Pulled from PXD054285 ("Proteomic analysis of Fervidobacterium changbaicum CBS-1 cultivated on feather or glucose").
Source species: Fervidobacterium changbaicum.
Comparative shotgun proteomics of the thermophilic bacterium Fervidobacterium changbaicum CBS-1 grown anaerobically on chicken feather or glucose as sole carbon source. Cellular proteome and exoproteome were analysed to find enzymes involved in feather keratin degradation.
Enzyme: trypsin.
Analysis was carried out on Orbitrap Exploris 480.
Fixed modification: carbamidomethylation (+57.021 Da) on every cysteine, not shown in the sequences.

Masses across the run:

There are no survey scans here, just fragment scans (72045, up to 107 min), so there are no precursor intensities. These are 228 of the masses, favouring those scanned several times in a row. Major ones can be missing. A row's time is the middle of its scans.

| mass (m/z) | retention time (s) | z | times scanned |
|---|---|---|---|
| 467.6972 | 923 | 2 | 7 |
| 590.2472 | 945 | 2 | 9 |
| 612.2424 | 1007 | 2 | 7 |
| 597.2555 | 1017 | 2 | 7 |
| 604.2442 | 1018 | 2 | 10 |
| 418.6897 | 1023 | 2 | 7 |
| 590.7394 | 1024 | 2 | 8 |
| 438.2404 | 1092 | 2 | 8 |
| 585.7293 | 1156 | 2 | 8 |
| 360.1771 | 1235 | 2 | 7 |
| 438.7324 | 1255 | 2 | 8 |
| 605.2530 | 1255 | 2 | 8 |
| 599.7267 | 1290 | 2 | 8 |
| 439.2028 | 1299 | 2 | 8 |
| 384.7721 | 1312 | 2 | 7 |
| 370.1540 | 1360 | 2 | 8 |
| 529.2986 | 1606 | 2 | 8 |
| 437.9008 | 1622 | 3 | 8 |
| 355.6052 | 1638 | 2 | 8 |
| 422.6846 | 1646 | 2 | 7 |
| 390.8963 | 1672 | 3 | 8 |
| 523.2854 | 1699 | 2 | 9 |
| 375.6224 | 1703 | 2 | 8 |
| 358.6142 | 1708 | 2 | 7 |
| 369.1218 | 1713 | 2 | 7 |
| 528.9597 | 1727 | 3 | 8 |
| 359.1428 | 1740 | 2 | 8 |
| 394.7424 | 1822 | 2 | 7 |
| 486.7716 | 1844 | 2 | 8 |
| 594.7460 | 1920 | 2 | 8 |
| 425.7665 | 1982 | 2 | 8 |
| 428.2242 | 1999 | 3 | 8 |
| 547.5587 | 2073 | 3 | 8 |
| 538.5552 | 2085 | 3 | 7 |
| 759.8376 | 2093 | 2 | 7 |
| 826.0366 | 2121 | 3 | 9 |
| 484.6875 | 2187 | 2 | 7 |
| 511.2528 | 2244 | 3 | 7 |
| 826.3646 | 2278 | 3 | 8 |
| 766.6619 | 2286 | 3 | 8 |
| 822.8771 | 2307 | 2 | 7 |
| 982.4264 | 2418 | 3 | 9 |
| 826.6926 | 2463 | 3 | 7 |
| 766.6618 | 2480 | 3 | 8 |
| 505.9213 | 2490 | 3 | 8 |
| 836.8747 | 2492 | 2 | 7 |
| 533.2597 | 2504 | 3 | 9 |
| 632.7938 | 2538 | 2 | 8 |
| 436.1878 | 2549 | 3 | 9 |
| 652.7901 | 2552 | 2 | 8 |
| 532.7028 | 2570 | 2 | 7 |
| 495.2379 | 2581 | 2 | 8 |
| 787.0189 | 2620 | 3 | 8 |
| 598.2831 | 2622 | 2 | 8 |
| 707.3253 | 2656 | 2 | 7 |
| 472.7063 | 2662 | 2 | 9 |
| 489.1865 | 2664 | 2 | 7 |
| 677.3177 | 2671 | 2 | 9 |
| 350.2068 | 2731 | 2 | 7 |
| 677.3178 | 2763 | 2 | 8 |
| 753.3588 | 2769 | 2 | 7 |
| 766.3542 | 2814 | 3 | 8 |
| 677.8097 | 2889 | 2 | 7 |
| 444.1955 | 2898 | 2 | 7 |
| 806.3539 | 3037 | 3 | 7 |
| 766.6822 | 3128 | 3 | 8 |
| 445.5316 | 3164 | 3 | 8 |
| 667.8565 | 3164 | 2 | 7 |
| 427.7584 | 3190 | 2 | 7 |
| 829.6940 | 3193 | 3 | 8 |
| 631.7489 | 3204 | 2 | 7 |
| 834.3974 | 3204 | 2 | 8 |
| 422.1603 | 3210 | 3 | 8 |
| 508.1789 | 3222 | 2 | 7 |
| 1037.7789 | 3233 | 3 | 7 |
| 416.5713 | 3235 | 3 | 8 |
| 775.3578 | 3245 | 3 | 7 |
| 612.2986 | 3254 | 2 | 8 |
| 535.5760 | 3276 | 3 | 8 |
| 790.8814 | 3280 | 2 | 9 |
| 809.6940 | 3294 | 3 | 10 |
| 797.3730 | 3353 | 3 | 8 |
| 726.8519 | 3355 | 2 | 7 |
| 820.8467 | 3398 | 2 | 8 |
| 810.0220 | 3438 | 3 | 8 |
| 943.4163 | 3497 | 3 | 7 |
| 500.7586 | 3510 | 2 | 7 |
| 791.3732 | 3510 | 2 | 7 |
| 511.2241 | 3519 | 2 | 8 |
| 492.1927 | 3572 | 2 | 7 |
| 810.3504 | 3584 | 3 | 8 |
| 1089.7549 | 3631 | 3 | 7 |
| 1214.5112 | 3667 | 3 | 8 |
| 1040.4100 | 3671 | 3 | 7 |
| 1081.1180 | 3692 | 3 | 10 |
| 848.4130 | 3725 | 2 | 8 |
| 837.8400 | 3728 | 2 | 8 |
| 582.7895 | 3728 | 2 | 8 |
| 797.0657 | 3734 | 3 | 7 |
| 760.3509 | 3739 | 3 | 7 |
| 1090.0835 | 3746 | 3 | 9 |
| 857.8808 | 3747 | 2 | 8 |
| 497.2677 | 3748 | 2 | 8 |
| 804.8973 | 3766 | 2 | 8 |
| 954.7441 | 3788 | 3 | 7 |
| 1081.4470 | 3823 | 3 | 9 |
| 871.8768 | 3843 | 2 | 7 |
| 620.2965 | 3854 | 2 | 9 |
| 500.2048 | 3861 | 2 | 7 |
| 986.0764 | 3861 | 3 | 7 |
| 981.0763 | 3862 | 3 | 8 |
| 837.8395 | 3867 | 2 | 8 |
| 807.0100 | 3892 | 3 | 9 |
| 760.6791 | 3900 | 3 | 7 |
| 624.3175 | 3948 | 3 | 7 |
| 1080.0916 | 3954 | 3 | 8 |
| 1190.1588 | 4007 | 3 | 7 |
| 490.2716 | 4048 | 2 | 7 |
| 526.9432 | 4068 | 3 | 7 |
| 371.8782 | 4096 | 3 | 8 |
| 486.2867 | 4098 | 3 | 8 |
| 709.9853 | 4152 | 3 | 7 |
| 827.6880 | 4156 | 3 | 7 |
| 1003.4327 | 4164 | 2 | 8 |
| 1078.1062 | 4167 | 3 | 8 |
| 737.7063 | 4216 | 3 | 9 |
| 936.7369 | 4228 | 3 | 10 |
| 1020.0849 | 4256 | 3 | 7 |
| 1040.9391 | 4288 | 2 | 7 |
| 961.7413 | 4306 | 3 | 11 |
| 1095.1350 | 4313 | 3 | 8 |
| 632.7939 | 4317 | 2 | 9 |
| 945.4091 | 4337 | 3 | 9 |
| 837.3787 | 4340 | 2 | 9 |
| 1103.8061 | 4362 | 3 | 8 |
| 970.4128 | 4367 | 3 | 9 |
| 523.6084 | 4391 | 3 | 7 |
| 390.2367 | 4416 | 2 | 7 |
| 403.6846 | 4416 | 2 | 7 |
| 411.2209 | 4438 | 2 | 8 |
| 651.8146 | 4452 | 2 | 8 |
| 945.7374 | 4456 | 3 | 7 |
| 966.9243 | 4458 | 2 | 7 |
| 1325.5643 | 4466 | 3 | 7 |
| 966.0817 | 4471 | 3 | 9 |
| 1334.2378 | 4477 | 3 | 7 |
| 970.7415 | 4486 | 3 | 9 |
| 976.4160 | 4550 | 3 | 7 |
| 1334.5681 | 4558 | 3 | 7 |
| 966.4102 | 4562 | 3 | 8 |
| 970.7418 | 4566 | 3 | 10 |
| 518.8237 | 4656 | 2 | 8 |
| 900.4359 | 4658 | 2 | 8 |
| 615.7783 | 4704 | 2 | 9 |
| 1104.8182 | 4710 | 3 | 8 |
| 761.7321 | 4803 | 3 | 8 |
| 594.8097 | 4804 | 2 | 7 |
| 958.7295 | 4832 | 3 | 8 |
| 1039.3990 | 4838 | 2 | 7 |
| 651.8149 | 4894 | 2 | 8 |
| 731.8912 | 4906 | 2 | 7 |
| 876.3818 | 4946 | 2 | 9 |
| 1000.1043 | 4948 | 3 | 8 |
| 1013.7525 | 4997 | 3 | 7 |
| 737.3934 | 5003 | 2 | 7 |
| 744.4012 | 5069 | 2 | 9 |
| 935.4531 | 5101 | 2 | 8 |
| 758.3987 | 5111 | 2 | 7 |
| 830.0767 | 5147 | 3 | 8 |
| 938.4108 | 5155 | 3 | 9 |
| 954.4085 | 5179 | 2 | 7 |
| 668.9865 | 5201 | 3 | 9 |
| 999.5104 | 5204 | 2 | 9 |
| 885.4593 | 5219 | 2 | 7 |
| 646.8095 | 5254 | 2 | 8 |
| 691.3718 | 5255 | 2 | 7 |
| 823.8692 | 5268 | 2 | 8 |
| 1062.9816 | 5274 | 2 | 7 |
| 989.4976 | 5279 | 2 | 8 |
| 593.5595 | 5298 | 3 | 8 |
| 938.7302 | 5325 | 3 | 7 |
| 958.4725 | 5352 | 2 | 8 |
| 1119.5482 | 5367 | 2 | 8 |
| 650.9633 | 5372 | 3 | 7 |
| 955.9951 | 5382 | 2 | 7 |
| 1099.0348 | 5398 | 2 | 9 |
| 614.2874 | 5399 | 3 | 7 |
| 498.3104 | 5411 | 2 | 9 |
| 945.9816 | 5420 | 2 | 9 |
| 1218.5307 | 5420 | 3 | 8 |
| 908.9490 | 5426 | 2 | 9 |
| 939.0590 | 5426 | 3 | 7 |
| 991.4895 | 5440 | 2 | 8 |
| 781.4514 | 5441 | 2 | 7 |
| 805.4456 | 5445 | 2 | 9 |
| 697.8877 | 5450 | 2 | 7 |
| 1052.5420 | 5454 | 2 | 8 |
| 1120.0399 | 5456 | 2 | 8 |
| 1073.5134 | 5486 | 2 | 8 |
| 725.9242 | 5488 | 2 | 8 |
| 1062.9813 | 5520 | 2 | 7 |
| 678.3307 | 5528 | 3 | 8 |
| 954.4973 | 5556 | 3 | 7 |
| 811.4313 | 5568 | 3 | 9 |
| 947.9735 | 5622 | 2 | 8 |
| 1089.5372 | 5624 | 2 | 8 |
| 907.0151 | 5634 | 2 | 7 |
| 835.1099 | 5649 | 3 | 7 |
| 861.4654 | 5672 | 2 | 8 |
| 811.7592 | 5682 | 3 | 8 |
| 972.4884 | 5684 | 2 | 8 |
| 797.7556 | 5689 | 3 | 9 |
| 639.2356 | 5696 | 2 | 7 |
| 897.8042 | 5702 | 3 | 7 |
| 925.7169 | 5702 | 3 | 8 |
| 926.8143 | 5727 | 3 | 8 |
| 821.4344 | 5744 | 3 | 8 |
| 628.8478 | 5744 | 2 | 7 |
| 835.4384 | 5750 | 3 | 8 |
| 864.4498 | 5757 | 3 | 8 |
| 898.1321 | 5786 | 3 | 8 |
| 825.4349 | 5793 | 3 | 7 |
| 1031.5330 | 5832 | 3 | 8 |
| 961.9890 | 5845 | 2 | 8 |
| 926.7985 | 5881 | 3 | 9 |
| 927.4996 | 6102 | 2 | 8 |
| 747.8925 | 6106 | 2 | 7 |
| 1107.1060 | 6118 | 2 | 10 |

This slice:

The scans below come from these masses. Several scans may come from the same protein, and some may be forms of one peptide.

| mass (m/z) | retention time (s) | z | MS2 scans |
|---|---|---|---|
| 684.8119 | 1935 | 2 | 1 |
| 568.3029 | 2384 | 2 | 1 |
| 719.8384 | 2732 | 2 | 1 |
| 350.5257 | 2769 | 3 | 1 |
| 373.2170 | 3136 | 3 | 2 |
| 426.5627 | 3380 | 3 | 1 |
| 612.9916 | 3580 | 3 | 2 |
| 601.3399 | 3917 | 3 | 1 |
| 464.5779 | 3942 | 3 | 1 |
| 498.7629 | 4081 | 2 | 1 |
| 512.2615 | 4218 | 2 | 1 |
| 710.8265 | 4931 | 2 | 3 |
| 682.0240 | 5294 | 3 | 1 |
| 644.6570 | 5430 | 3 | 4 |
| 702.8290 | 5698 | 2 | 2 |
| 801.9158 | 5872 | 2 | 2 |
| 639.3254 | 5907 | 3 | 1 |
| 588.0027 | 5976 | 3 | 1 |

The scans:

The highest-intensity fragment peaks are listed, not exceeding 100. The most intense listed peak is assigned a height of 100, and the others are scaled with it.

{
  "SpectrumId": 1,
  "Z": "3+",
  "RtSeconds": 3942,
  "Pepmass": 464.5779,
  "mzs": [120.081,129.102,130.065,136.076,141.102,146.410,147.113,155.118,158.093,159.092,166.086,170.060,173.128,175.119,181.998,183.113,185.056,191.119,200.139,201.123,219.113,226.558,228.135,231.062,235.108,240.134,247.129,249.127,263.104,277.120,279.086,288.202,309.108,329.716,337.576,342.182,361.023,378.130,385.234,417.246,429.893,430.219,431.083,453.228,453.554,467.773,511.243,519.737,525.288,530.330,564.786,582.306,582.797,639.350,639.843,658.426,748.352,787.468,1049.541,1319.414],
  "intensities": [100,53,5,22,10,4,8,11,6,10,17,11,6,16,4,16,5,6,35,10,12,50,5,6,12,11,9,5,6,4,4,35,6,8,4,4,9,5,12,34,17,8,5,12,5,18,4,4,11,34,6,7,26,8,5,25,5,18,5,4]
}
Marked peaks: 175.119 [y1]; 288.202 [y2]; 417.246 [y3]; 530.330 [y4]; 658.426 [y5]; 329.716 [y5++]; 787.468 [y6]; 467.773 [y7++]; 525.288 [y8++]; 582.797 [y9++]; 228.135 [b2]; 158.093 [y1-NH3]; 385.234 [y6-H2O++]; 200.139 [a2]; 231.062 [int(DD)]; 235.108 [int(DF-CO)]; 263.104 [int(DF)]; 277.120 [int(FE)]; 378.130 [int(DDF)]; 120.081 [imm. F]
First choice: NLDDFEKIEIR, very high

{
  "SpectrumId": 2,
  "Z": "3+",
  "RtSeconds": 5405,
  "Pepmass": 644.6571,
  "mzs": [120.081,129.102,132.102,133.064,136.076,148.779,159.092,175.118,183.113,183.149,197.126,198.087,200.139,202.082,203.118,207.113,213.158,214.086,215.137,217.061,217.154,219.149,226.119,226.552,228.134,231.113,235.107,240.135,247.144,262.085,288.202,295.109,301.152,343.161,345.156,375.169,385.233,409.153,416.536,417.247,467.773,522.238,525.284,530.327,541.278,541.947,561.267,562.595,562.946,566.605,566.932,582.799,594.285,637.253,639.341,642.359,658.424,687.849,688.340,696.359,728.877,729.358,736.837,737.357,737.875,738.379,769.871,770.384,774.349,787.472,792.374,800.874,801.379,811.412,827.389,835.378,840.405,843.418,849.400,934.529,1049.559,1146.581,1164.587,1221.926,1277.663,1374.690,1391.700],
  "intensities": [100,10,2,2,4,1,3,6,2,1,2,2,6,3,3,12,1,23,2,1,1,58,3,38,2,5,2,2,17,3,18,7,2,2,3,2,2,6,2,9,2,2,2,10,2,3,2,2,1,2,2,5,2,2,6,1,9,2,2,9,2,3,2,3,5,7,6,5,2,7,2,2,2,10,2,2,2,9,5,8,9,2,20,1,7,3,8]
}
Compared with scan 1, the neutral mass is about 540.24 Da heavier. The peaks in common include that scan's y2, y3, y4, y5, y6, y7++, y8++ and y9++.
Marked peaks: 175.118 [y1]; 288.202 [y2]; 417.247 [y3]; 530.327 [y4]; 658.424 [y5]; 787.472 [y6]; 934.529 [y7]; 467.773 [y7++]; 1049.559 [y8]; 525.284 [y8++]; 1164.587 [y9]; 582.799 [y9++]; 1277.663 [y10]; 639.341 [y10++]; 1391.700 [y11]; 696.359 [y11++]; 769.871 [y12++]; 843.418 [y13++]; 247.144 [b2]; 385.233 [y6-H2O++]; 1146.581 [y9-H2O]; 1374.690 [y11-NH3]; 687.849 [y11-NH3++]; 737.875 [y12-CH4SO++]; 811.412 [y13-CH4SO++]; 219.149 [a2]; 200.139 [int(NL-CO)]; 228.134 [int(NL)]; 262.085 [int(M[Oxidation]N)]; 295.109 [int(FM[Oxidation])]; 343.161 [int(NLD)]; 375.169 [int(M[Oxidation]NL)]; 409.153 [int(FM[Oxidation]N)]; 522.238 [int(FM[Oxidation]NL)]; 120.081 [imm. F]; 738.379 [y12-CH4SO++ iso1]
First choice: FVFM[Oxidation]NLDDFEKIEIR, very high

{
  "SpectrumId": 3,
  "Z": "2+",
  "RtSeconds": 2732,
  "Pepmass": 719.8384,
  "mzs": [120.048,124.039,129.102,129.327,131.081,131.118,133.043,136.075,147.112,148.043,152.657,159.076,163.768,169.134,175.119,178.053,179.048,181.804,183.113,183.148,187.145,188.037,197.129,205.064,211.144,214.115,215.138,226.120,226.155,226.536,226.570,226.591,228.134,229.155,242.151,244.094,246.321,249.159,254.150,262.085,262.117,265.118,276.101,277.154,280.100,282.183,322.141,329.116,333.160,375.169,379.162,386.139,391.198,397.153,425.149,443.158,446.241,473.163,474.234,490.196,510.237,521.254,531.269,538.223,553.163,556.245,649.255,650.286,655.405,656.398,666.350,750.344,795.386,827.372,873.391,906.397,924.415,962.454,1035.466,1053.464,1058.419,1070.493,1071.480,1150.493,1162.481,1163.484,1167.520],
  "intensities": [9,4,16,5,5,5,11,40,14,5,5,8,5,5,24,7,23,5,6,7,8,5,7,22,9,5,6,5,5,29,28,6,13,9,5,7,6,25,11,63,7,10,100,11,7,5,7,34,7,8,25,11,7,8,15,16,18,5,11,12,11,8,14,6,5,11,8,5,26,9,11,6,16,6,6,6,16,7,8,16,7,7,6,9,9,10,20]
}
Marked peaks: 147.112 [y1]; 666.350 [y5]; 795.386 [y6]; 924.415 [y7]; 1053.464 [y8]; 1167.520 [y9]; 159.076 [b2]; 129.102 [y1-H2O]; 521.254 [y4-NH3]; 1035.466 [y8-H2O]; 1150.493 [y9-NH3]; 254.150 [b3-H2O]; 131.081 [a2]; 136.075 [imm. Y]
First choice: GTLNEEEQDYIK, very high

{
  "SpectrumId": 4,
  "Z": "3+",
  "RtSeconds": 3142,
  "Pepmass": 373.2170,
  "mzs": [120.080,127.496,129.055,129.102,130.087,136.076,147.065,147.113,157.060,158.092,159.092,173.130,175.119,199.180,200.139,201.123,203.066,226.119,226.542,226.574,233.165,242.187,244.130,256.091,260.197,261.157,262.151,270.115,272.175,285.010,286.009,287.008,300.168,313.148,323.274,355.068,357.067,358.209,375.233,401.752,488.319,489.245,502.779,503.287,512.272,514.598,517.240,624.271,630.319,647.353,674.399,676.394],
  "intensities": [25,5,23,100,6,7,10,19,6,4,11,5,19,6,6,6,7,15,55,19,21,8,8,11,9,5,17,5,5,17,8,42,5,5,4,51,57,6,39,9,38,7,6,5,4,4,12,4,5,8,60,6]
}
Marked peaks: 175.119 [y1]; 262.151 [y2]; 375.233 [y3]; 488.319 [y4]; 674.399 [y5]; 401.752 [y6++]; 502.779 [y8++]; 201.123 [b2]; 630.319 [b5]; 158.092 [y1-NH3]; 358.209 [y3-NH3]; 173.130 [a2]; 517.240 [int(SDKW)]; 159.092 [imm. W]
First choice: LSDKWILSR, very high

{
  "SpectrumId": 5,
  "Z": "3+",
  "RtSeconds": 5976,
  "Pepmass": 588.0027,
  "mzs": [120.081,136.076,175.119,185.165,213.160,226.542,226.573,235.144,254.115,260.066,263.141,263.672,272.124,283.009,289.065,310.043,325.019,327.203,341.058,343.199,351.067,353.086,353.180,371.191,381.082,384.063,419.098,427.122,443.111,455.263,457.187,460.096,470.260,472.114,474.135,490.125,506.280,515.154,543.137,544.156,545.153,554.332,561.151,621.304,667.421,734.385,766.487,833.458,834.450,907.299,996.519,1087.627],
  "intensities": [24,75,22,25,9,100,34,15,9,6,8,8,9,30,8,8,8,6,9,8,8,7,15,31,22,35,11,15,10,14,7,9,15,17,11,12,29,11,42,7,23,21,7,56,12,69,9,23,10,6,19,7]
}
Marked peaks: 175.119 [y1]; 506.280 [y4]; 621.304 [y5]; 734.385 [y6]; 833.458 [y7]; 996.519 [y8]; 213.160 [b2]; 455.263 [b4]; 554.332 [b5]; 667.421 [b6]; 766.487 [b7]; 185.165 [a2]; 327.203 [int(NVL)]; 136.076 [imm. Y]
First choice: IVQNVLVYVLDMSLR, very high

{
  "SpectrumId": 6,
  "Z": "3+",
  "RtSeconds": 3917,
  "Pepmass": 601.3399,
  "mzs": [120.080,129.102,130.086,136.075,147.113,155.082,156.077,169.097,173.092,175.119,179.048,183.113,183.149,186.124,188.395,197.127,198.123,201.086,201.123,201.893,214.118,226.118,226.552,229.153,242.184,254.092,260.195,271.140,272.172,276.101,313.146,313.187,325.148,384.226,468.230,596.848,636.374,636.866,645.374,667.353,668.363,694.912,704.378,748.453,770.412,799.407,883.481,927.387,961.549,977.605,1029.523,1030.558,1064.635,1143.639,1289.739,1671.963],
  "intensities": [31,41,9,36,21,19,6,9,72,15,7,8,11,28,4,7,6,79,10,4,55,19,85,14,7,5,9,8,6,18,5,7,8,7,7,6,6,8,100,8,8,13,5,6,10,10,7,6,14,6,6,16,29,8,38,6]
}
Marked peaks: 147.113 [y1]; 260.195 [y2]; 748.453 [y6]; 977.605 [y8]; 1064.635 [y9]; 596.848 [y10++]; 1289.739 [y11]; 645.374 [y11++]; 694.912 [y12++]; 201.086 [b2]; 129.102 [y1-H2O]; 130.086 [y1-NH3]; 242.184 [y2-H2O]; 636.374 [y11-H2O++]; 636.866 [y11-NH3++]; 173.092 [a2]; 186.124 [int(VN-CO)]; 197.127 [int(VP)]; 198.123 [int(PQ-CO)]; 214.118 [int(VN)]; 226.118 [int(PQ)]; 313.187 [int(VNV)]; 120.080 [imm. F]
First choice: AEVNVPQSTKVELFIK, very high

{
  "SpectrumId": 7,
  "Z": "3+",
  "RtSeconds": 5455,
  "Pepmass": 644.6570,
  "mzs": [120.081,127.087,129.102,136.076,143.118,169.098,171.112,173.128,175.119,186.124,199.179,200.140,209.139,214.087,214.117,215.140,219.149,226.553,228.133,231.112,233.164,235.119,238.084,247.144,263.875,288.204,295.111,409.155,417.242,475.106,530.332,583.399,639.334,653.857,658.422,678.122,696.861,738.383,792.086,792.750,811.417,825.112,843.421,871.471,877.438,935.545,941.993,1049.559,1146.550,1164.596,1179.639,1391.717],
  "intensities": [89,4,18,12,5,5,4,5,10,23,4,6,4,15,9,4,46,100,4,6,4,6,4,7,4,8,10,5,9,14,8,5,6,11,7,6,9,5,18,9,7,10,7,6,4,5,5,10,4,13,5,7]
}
The same precursor as scan 2. The peaks in common include scan 2's y3, y4, y5, y8, y9, y10++, y11 and y13++.
Marked peaks: 175.119 [y1]; 288.204 [y2]; 417.242 [y3]; 530.332 [y4]; 658.422 [y5]; 1049.559 [y8]; 1164.596 [y9]; 639.334 [y10++]; 1391.717 [y11]; 843.421 [y13++]; 247.144 [b2]; 811.417 [y13-CH4SO++]; 219.149 [a2]; 409.155 [int(FM[Oxidation]N)]; 120.081 [imm. F]
First choice: FVFM[Oxidation]NLDDFEKIEIR, very high

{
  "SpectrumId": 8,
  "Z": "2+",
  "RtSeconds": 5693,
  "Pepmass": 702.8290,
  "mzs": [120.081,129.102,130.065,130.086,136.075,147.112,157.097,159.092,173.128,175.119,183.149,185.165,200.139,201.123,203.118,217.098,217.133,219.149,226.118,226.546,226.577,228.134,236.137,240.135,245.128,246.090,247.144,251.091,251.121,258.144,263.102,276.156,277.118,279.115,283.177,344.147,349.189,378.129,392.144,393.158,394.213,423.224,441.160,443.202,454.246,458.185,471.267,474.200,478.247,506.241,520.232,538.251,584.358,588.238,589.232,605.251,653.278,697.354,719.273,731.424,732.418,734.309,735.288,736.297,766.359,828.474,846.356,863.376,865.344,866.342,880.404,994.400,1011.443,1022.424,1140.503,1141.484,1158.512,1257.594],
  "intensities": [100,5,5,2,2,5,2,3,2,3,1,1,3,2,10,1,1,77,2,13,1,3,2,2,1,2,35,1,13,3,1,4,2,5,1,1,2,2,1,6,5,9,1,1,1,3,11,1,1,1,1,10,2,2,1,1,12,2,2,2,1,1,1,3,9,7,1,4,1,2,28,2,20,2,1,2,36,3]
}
Marked peaks: 147.112 [y1]; 276.156 [y2]; 423.224 [y3]; 538.251 [y4]; 653.278 [y5]; 766.359 [y6]; 880.404 [y7]; 1011.443 [y8]; 1158.512 [y9]; 1257.594 [y10]; 247.144 [b2]; 394.213 [b3]; 129.102 [y1-H2O]; 130.086 [y1-NH3]; 258.144 [y2-H2O]; 863.376 [y7-NH3]; 1140.503 [y9-H2O]; 1141.484 [y9-NH3]; 219.149 [a2]; 200.139 [int(NL-CO)]; 228.134 [int(NL)]; 246.090 [int(MN)]; 251.121 [int(FM-CO)]; 263.102 [int(DF)]; 277.118 [int(FE)]; 279.115 [int(FM)]; 344.147 [int(LDD)]; 378.129 [int(DDF)]; 392.144 [int(DFE)]; 393.158 [int(FMN)]; 458.185 [int(NLDD)]; 474.200 [int(MNLD)]; 506.241 [int(FMNL)]; 120.081 [imm. F]
First choice: FVFMNLDDFEK, very high

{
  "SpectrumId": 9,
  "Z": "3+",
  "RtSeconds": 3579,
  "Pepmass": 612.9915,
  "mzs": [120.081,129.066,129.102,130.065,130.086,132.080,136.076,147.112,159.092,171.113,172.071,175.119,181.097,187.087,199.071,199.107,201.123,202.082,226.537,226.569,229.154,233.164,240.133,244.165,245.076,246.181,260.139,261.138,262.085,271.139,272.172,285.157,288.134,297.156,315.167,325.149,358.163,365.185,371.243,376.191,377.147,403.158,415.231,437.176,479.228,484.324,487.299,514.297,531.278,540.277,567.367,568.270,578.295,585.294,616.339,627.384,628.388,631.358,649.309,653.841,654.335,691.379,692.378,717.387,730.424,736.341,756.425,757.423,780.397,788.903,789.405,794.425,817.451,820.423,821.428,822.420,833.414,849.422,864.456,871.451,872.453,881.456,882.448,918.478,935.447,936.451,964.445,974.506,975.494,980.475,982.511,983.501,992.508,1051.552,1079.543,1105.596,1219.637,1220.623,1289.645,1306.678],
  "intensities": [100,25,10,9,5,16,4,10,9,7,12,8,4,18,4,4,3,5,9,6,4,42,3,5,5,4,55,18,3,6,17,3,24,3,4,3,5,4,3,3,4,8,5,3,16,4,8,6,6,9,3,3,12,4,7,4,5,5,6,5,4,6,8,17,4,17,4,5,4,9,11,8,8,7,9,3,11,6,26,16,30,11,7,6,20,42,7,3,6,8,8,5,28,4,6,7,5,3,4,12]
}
Marked peaks: 147.112 [y1]; 244.165 [y2]; 487.299 [y4]; 616.339 [y5]; 717.387 [y6]; 864.456 [y7]; 992.508 [y8]; 1105.596 [y9]; 1219.637 [y10]; 1306.678 [y11]; 653.841 [y11++]; 788.903 [y14++]; 129.102 [y1-H2O]; 130.086 [y1-NH3]; 974.506 [y8-H2O]; 975.494 [y8-NH3]; 1289.645 [y11-NH3]; 780.397 [y14-NH3++]; 233.164 [a2]; 271.139 [int(GNV)]; 285.157 [int(LGN)]; 297.156 [int(SNI-H2O)]; 315.167 [int(SNI)]; 120.081 [imm. F]; 789.405 [y14++ iso1]
First choice: FLGNVSNIQFTESRPK, very high
Probably co-isolated: TWDELVNM[Oxidation]AK, 2+, precursor 611.79. Ions: 288.134 [b2]; 365.185 [y3]; 403.158 [b3]; 479.228 [y4]; 578.295 [y5]; 691.379 [y6]; 820.423 [y7]; 935.447 [y8]

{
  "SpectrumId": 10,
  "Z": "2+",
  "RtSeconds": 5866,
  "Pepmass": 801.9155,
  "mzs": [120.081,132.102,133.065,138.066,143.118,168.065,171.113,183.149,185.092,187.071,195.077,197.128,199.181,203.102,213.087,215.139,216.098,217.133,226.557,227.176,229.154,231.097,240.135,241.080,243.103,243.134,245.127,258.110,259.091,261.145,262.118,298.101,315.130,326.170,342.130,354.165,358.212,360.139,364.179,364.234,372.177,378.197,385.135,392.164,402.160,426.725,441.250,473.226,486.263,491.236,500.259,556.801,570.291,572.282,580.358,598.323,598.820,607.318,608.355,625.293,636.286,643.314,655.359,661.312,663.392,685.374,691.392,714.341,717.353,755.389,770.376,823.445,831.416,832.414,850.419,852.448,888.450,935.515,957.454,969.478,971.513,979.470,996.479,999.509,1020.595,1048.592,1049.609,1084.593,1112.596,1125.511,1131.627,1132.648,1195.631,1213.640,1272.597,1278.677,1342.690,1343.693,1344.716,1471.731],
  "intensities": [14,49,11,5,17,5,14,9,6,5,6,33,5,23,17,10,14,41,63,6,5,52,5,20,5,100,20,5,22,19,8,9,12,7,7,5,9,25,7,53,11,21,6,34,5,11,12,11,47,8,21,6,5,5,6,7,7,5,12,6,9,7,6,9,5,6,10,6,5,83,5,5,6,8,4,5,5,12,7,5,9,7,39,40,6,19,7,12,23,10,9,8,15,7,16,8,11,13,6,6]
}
Marked peaks: 132.102 [y1]; 261.145 [y2]; 491.236 [y4]; 227.176 [b2]; 364.234 [b3]; 608.355 [b5]; 755.389 [b6]; 378.197 [b6++]; 852.448 [b7]; 426.725 [b7++]; 999.509 [b8]; 500.259 [b8++]; 1112.596 [b9]; 556.801 [b9++]; 1213.640 [b10]; 607.318 [b10++]; 1342.690 [b11]; 1471.731 [b12]; 243.134 [y2-H2O]; 372.177 [y3-H2O]; 473.226 [y4-H2O]; 691.392 [b6-CH4SO]; 935.515 [b8-CH4SO]; 1048.592 [b9-CH4SO]; 1195.631 [b10-H2O]; 598.323 [b10-H2O++]; 199.181 [a2]; 580.358 [a5]; 971.513 [a8]; 1084.593 [a9]; 342.130 [int(TEE-H2O)]; 358.212 [int(PFL)]; 360.139 [int(TEE)]; 392.164 [int(PFM[Oxidation])]; 636.286 [int(PFM[Oxidation]PF)]; 120.081 [imm. F]; 598.820 [b10-H2O++ iso1]; 1343.693 [b11 iso1]
First choice: LLHPFM[Oxidation]PFLTEEL, very high

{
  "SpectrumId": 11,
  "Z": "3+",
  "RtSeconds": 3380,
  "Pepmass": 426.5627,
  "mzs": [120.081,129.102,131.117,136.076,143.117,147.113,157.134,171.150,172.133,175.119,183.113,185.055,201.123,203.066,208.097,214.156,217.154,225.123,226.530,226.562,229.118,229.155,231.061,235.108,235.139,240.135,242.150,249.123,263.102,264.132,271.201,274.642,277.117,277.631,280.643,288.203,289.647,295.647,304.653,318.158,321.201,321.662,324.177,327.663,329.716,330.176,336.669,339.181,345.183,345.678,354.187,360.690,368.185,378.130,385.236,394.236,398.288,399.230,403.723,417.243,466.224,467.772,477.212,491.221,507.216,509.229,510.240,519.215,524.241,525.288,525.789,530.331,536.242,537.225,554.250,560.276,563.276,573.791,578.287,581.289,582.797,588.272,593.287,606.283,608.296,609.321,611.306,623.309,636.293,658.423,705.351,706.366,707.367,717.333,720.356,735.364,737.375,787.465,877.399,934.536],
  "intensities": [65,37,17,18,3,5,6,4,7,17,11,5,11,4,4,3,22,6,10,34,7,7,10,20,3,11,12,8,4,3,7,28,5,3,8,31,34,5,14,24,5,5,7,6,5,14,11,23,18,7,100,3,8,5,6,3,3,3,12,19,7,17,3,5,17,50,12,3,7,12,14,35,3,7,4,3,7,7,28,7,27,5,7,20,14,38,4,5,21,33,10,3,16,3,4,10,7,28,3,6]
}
Relative to scan 1, this peptide measures about 114.05 Da lighter. Shared peaks include scan 1's y3, y4, y5, y5++, y6, y7++, y8++ and y9++.
Marked peaks: 175.119 [y1]; 288.203 [y2]; 417.243 [y3]; 530.331 [y4]; 658.423 [y5]; 329.716 [y5++]; 787.465 [y6]; 394.236 [y6++]; 934.536 [y7]; 467.772 [y7++]; 525.288 [y8++]; 582.797 [y9++]; 229.118 [b2]; 491.221 [b4]; 399.230 [y3-H2O]; 321.201 [y5-NH3++]; 385.236 [y6-H2O++]; 573.791 [y9-H2O++]; 201.123 [a2]; 378.130 [int(DDF)]; 120.081 [imm. F]; 525.789 [y8++ iso1]
First choice: LDDFEKIEIR, very high

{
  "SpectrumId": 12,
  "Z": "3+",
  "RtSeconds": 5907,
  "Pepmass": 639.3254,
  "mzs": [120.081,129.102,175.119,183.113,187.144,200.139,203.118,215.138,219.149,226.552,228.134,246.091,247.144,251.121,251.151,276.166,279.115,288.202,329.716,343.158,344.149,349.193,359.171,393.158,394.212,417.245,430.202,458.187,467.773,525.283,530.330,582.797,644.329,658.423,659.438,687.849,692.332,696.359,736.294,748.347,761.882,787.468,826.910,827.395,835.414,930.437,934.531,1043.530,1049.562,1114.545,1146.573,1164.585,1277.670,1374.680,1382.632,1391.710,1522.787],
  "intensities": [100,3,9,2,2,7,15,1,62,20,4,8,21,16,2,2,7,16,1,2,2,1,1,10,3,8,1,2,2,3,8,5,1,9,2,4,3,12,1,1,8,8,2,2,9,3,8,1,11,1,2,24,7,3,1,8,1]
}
Relative to scan 7, this peptide measures about 15.99 Da lighter. Shared peaks include that scan's y1, y2, y3, y4, y5, y8, y9 and y11. Moved by the same mass, divided by the ion's charge: scan 7's y13++ to 835.414.
Marked peaks: 175.119 [y1]; 288.202 [y2]; 417.245 [y3]; 530.330 [y4]; 658.423 [y5]; 329.716 [y5++]; 787.468 [y6]; 934.531 [y7]; 467.773 [y7++]; 1049.562 [y8]; 525.283 [y8++]; 1164.585 [y9]; 582.797 [y9++]; 1277.670 [y10]; 1391.710 [y11]; 696.359 [y11++]; 761.882 [y12++]; 835.414 [y13++]; 247.144 [b2]; 394.212 [b3]; 1146.573 [y9-H2O]; 1374.680 [y11-NH3]; 687.849 [y11-NH3++]; 826.910 [y13-NH3++]; 219.149 [a2]; 200.139 [int(NL-CO)]; 228.134 [int(NL)]; 246.091 [int(MN)]; 251.121 [int(FM-CO)]; 279.115 [int(FM)]; 343.158 [int(NLD)]; 359.171 [int(MNL)]; 393.158 [int(FMN)]; 458.187 [int(NLDD)]; 120.081 [imm. F]
First choice: FVFMNLDDFEKIEIR, very high

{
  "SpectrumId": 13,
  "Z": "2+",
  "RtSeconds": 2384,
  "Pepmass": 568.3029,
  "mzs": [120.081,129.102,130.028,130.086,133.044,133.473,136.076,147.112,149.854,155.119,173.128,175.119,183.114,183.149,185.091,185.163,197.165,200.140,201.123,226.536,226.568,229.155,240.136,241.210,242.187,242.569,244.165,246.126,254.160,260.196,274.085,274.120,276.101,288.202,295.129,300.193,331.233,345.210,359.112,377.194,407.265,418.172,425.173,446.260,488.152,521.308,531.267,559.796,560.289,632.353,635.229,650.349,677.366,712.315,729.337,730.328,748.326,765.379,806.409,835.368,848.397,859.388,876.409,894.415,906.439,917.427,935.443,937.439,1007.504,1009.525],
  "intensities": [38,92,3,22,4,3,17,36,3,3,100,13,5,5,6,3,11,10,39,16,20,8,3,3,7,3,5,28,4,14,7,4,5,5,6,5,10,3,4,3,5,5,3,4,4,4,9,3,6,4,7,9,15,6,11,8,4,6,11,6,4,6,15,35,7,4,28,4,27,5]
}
Marked peaks: 147.112 [y1]; 260.196 [y2]; 407.265 [y3]; 521.308 [y4]; 650.349 [y5]; 765.379 [y6]; 894.415 [y7]; 1007.504 [y8]; 242.187 [b2]; 729.337 [b6]; 876.409 [b7]; 129.102 [y1-H2O]; 130.086 [y1-NH3]; 712.315 [b6-NH3]; 859.388 [b7-NH3]; 559.796 [p-NH3++]; 120.081 [imm. F]
First choice: KLEDENFLK, very high

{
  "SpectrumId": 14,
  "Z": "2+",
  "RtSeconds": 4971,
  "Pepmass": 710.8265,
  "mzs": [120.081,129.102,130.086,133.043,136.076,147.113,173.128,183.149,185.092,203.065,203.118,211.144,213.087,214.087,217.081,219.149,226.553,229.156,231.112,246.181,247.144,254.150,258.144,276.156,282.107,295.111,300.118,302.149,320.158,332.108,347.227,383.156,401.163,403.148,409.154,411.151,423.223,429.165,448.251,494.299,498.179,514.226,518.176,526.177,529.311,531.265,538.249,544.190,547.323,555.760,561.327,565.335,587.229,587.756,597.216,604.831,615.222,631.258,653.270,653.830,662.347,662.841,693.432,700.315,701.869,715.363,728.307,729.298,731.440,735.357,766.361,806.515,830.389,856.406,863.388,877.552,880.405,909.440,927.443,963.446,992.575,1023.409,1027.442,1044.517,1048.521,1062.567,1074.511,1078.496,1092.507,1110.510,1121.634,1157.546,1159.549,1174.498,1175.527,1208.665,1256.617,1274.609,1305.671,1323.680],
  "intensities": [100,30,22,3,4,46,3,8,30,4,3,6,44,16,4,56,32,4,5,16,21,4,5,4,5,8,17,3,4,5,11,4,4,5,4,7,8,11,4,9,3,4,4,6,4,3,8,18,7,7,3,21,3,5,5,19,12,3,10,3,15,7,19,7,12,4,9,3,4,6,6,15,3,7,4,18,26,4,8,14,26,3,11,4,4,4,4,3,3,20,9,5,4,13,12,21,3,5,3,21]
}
Against scan 8, this peptide measures about 16.00 Da heavier. The peaks in common include scan 8's b2, y1, y2, y3, y4, y5, y6 and y7. Moved by the same mass: scan 8's y8 to 1027.442, y9 to 1174.498.
Marked peaks: 147.113 [y1]; 276.156 [y2]; 423.223 [y3]; 538.249 [y4]; 653.270 [y5]; 766.361 [y6]; 880.405 [y7]; 1027.442 [y8]; 514.226 [y8++]; 1174.498 [y9]; 587.756 [y9++]; 247.144 [b2]; 129.102 [y1-H2O]; 130.086 [y1-NH3]; 258.144 [y2-H2O]; 963.446 [y8-CH4SO]; 1110.510 [y9-CH4SO]; 555.760 [y9-CH4SO++]; 219.149 [a2]; 409.154 [int(FM[Oxidation]N)]; 120.081 [imm. F]
First choice: FVFM[Oxidation]NLDDFEK, very high

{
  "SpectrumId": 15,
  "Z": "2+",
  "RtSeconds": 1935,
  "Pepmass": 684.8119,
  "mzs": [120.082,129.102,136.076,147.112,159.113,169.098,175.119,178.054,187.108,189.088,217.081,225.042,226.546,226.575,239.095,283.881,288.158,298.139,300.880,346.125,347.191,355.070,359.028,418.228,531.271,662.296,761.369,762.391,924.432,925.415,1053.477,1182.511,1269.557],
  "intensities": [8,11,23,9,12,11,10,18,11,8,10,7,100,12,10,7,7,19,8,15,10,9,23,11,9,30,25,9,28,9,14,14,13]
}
Marked peaks: 147.112 [y1]; 347.191 [y3]; 418.228 [y4]; 662.296 [y6]; 761.369 [y7]; 924.432 [y8]; 1053.477 [y9]; 1182.511 [y10]; 1269.557 [y11]; 187.108 [b2]; 129.102 [y1-H2O]; 169.098 [b2-H2O]; 298.139 [b3-H2O]; 159.113 [a2]; 288.158 [a3]; 189.088 [int(SE-CO)]; 217.081 [int(SE)]; 346.125 [int(SEE)]; 136.076 [imm. Y]
First choice: VSEEYVDEAAEK, very high

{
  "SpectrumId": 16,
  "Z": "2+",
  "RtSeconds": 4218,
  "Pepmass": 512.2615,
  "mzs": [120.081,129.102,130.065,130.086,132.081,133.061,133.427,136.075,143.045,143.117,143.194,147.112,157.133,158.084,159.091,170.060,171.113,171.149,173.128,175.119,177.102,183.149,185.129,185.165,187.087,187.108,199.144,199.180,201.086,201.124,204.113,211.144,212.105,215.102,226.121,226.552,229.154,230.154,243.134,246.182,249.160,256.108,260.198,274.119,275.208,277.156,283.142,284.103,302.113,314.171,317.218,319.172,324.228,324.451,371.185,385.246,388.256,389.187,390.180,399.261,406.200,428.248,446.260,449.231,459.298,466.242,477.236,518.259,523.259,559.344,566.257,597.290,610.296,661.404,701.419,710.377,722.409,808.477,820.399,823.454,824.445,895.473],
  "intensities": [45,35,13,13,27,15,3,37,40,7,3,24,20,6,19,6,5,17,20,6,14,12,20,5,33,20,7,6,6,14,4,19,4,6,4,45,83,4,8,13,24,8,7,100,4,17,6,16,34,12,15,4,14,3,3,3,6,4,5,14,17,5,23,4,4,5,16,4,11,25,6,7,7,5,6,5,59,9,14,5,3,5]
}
Marked peaks: 147.112 [y1]; 246.182 [y2]; 317.218 [y3]; 446.260 [y4]; 559.344 [y5]; 722.409 [y6]; 302.113 [b2]; 129.102 [y1-H2O]; 130.086 [y1-NH3]; 229.154 [y2-NH3]; 428.248 [y4-H2O]; 284.103 [b2-H2O]; 274.119 [a2]; 314.171 [int(IEA)]; 406.200 [int(YIE)]; 477.236 [int(YIEA)]; 136.075 [imm. Y]; 159.091 [imm. W]
First choice: DWYIEAVK, very high

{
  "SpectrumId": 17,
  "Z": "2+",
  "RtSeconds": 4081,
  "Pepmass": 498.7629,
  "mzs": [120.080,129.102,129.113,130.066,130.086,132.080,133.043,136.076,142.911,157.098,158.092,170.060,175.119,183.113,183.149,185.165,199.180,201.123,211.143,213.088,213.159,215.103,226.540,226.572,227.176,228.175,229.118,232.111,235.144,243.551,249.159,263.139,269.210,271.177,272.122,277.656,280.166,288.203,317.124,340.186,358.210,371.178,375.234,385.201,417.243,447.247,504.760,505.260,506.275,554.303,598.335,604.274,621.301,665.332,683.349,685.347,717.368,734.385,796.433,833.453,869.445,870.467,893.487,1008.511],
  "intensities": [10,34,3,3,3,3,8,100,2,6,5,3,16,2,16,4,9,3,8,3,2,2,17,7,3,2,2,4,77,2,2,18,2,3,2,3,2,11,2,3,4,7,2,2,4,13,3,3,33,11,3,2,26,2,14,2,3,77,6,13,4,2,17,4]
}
Against scan 5, this peptide measures about 765.48 Da lighter. Recurring here: scan 5's y1, y4, y5, y6 and y7.
Marked peaks: 175.119 [y1]; 288.203 [y2]; 375.234 [y3]; 506.275 [y4]; 621.301 [y5]; 734.385 [y6]; 833.453 [y7]; 263.139 [b2]; 158.092 [y1-NH3]; 271.177 [y2-NH3]; 358.210 [b3-H2O]; 604.274 [b5-H2O]; 235.144 [a2]; 183.113 [int(SL-H2O)]; 185.165 [int(VL-CO)]; 201.123 [int(SL)]; 213.159 [int(VL)]; 229.118 [int(LD)]; 129.113 [imm. R]; 136.076 [imm. Y]
First choice: YVLDMSLR, very high

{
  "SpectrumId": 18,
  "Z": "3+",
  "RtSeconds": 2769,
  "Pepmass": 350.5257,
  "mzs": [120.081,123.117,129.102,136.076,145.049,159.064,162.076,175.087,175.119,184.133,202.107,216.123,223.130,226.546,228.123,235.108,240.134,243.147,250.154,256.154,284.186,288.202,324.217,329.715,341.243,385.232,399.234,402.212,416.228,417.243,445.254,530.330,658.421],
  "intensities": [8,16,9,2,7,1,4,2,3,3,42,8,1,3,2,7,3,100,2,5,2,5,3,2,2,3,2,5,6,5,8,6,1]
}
Relative to scan 11, the neutral mass is about 228.11 Da lighter. Recurring here: that scan's y1, y2, y3, y4, y5 and y5++.
Marked peaks: 175.119 [y1]; 288.202 [y2]; 417.243 [y3]; 530.330 [y4]; 658.421 [y5]; 329.715 [y5++]; 399.234 [y3-H2O]; 385.232 [y6-H2O++]; 235.108 [a2]; 120.081 [imm. F]
First choice: DFEKIEIR, high

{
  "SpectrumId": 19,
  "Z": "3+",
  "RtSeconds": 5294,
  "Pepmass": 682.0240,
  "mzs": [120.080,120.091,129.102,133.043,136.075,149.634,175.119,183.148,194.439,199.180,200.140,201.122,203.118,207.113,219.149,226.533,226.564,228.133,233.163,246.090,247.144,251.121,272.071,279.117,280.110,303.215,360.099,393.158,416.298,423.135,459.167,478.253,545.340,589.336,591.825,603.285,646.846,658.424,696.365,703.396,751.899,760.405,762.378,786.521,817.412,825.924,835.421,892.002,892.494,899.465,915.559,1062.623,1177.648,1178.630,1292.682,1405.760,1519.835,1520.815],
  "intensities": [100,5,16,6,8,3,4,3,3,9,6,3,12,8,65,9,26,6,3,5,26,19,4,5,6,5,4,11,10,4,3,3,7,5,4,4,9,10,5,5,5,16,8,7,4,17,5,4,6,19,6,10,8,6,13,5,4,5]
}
Against scan 12, the neutral mass is about 128.10 Da heavier. Recurring here: scan 12's b2. Moved by the same mass: scan 12's y1 to 303.215 (y2 here), y2 to 416.298 (y3 here), y3 to 545.340 (y4 here), y4 to 658.424 (y5 here), y5 to 786.521 (y6 here).
Marked peaks: 303.215 [y2]; 416.298 [y3]; 545.340 [y4]; 658.424 [y5]; 786.521 [y6]; 915.559 [y7]; 1062.623 [y8]; 1177.648 [y9]; 589.336 [y9++]; 1292.682 [y10]; 646.846 [y10++]; 1405.760 [y11]; 703.396 [y11++]; 1519.835 [y12]; 760.405 [y12++]; 825.924 [y13++]; 899.465 [y14++]; 247.144 [b2]; 129.102 [y1-H2O]; 200.140 [y3-NH3++]; 751.899 [y12-NH3++]; 817.412 [y13-NH3++]; 219.149 [a2]; 228.133 [int(NL)]; 246.090 [int(MN)]; 251.121 [int(FM-CO)]; 279.117 [int(FM)]; 393.158 [int(FMN)]; 120.080 [imm. F]
First choice: FVFMNLDDFEKIEIRK, very high

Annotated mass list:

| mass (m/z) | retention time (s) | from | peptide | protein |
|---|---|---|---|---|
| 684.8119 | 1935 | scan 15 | VSEEYVDEAAEK | valS |
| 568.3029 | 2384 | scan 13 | KLEDENFLK | valS |
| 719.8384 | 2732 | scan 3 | GTLNEEEQDYIK | valS |
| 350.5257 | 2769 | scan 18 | DFEKIEIR | valS |
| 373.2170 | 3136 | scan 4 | LSDKWILSR | valS |
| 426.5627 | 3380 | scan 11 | LDDFEKIEIR | valS |
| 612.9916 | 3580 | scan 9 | FLGNVSNIQFTESRPK | valS |
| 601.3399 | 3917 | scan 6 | AEVNVPQSTKVELFIK | valS |
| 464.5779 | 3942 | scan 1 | NLDDFEKIEIR | valS |
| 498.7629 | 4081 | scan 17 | YVLDMSLR | valS |
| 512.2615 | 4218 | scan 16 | DWYIEAVK | valS |
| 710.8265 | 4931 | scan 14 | FVFM[Oxidation]NLDDFEK | valS |
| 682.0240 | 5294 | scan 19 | FVFMNLDDFEKIEIRK | valS |
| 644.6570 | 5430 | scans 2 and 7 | FVFM[Oxidation]NLDDFEKIEIR | valS |
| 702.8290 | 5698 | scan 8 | FVFMNLDDFEK | valS |
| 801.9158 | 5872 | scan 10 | LLHPFM[Oxidation]PFLTEEL | valS |
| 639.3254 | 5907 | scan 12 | FVFMNLDDFEKIEIR | valS |
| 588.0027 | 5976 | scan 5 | IVQNVLVYVLDMSLR | valS |

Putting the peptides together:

- Scans 1, 2, 3, 4, 5, 6, 7, 8, 9, 10, 11, 12, 13, 14, 15, 16, 17, 18 and 19: 16 peptides of Valine--tRNA ligase (valS, A0ABX5QU96). These scans cover residues 581-596, 601-609, 643-650, 660-687, 706-717, 734-777 and 824-832 of its 867 residues.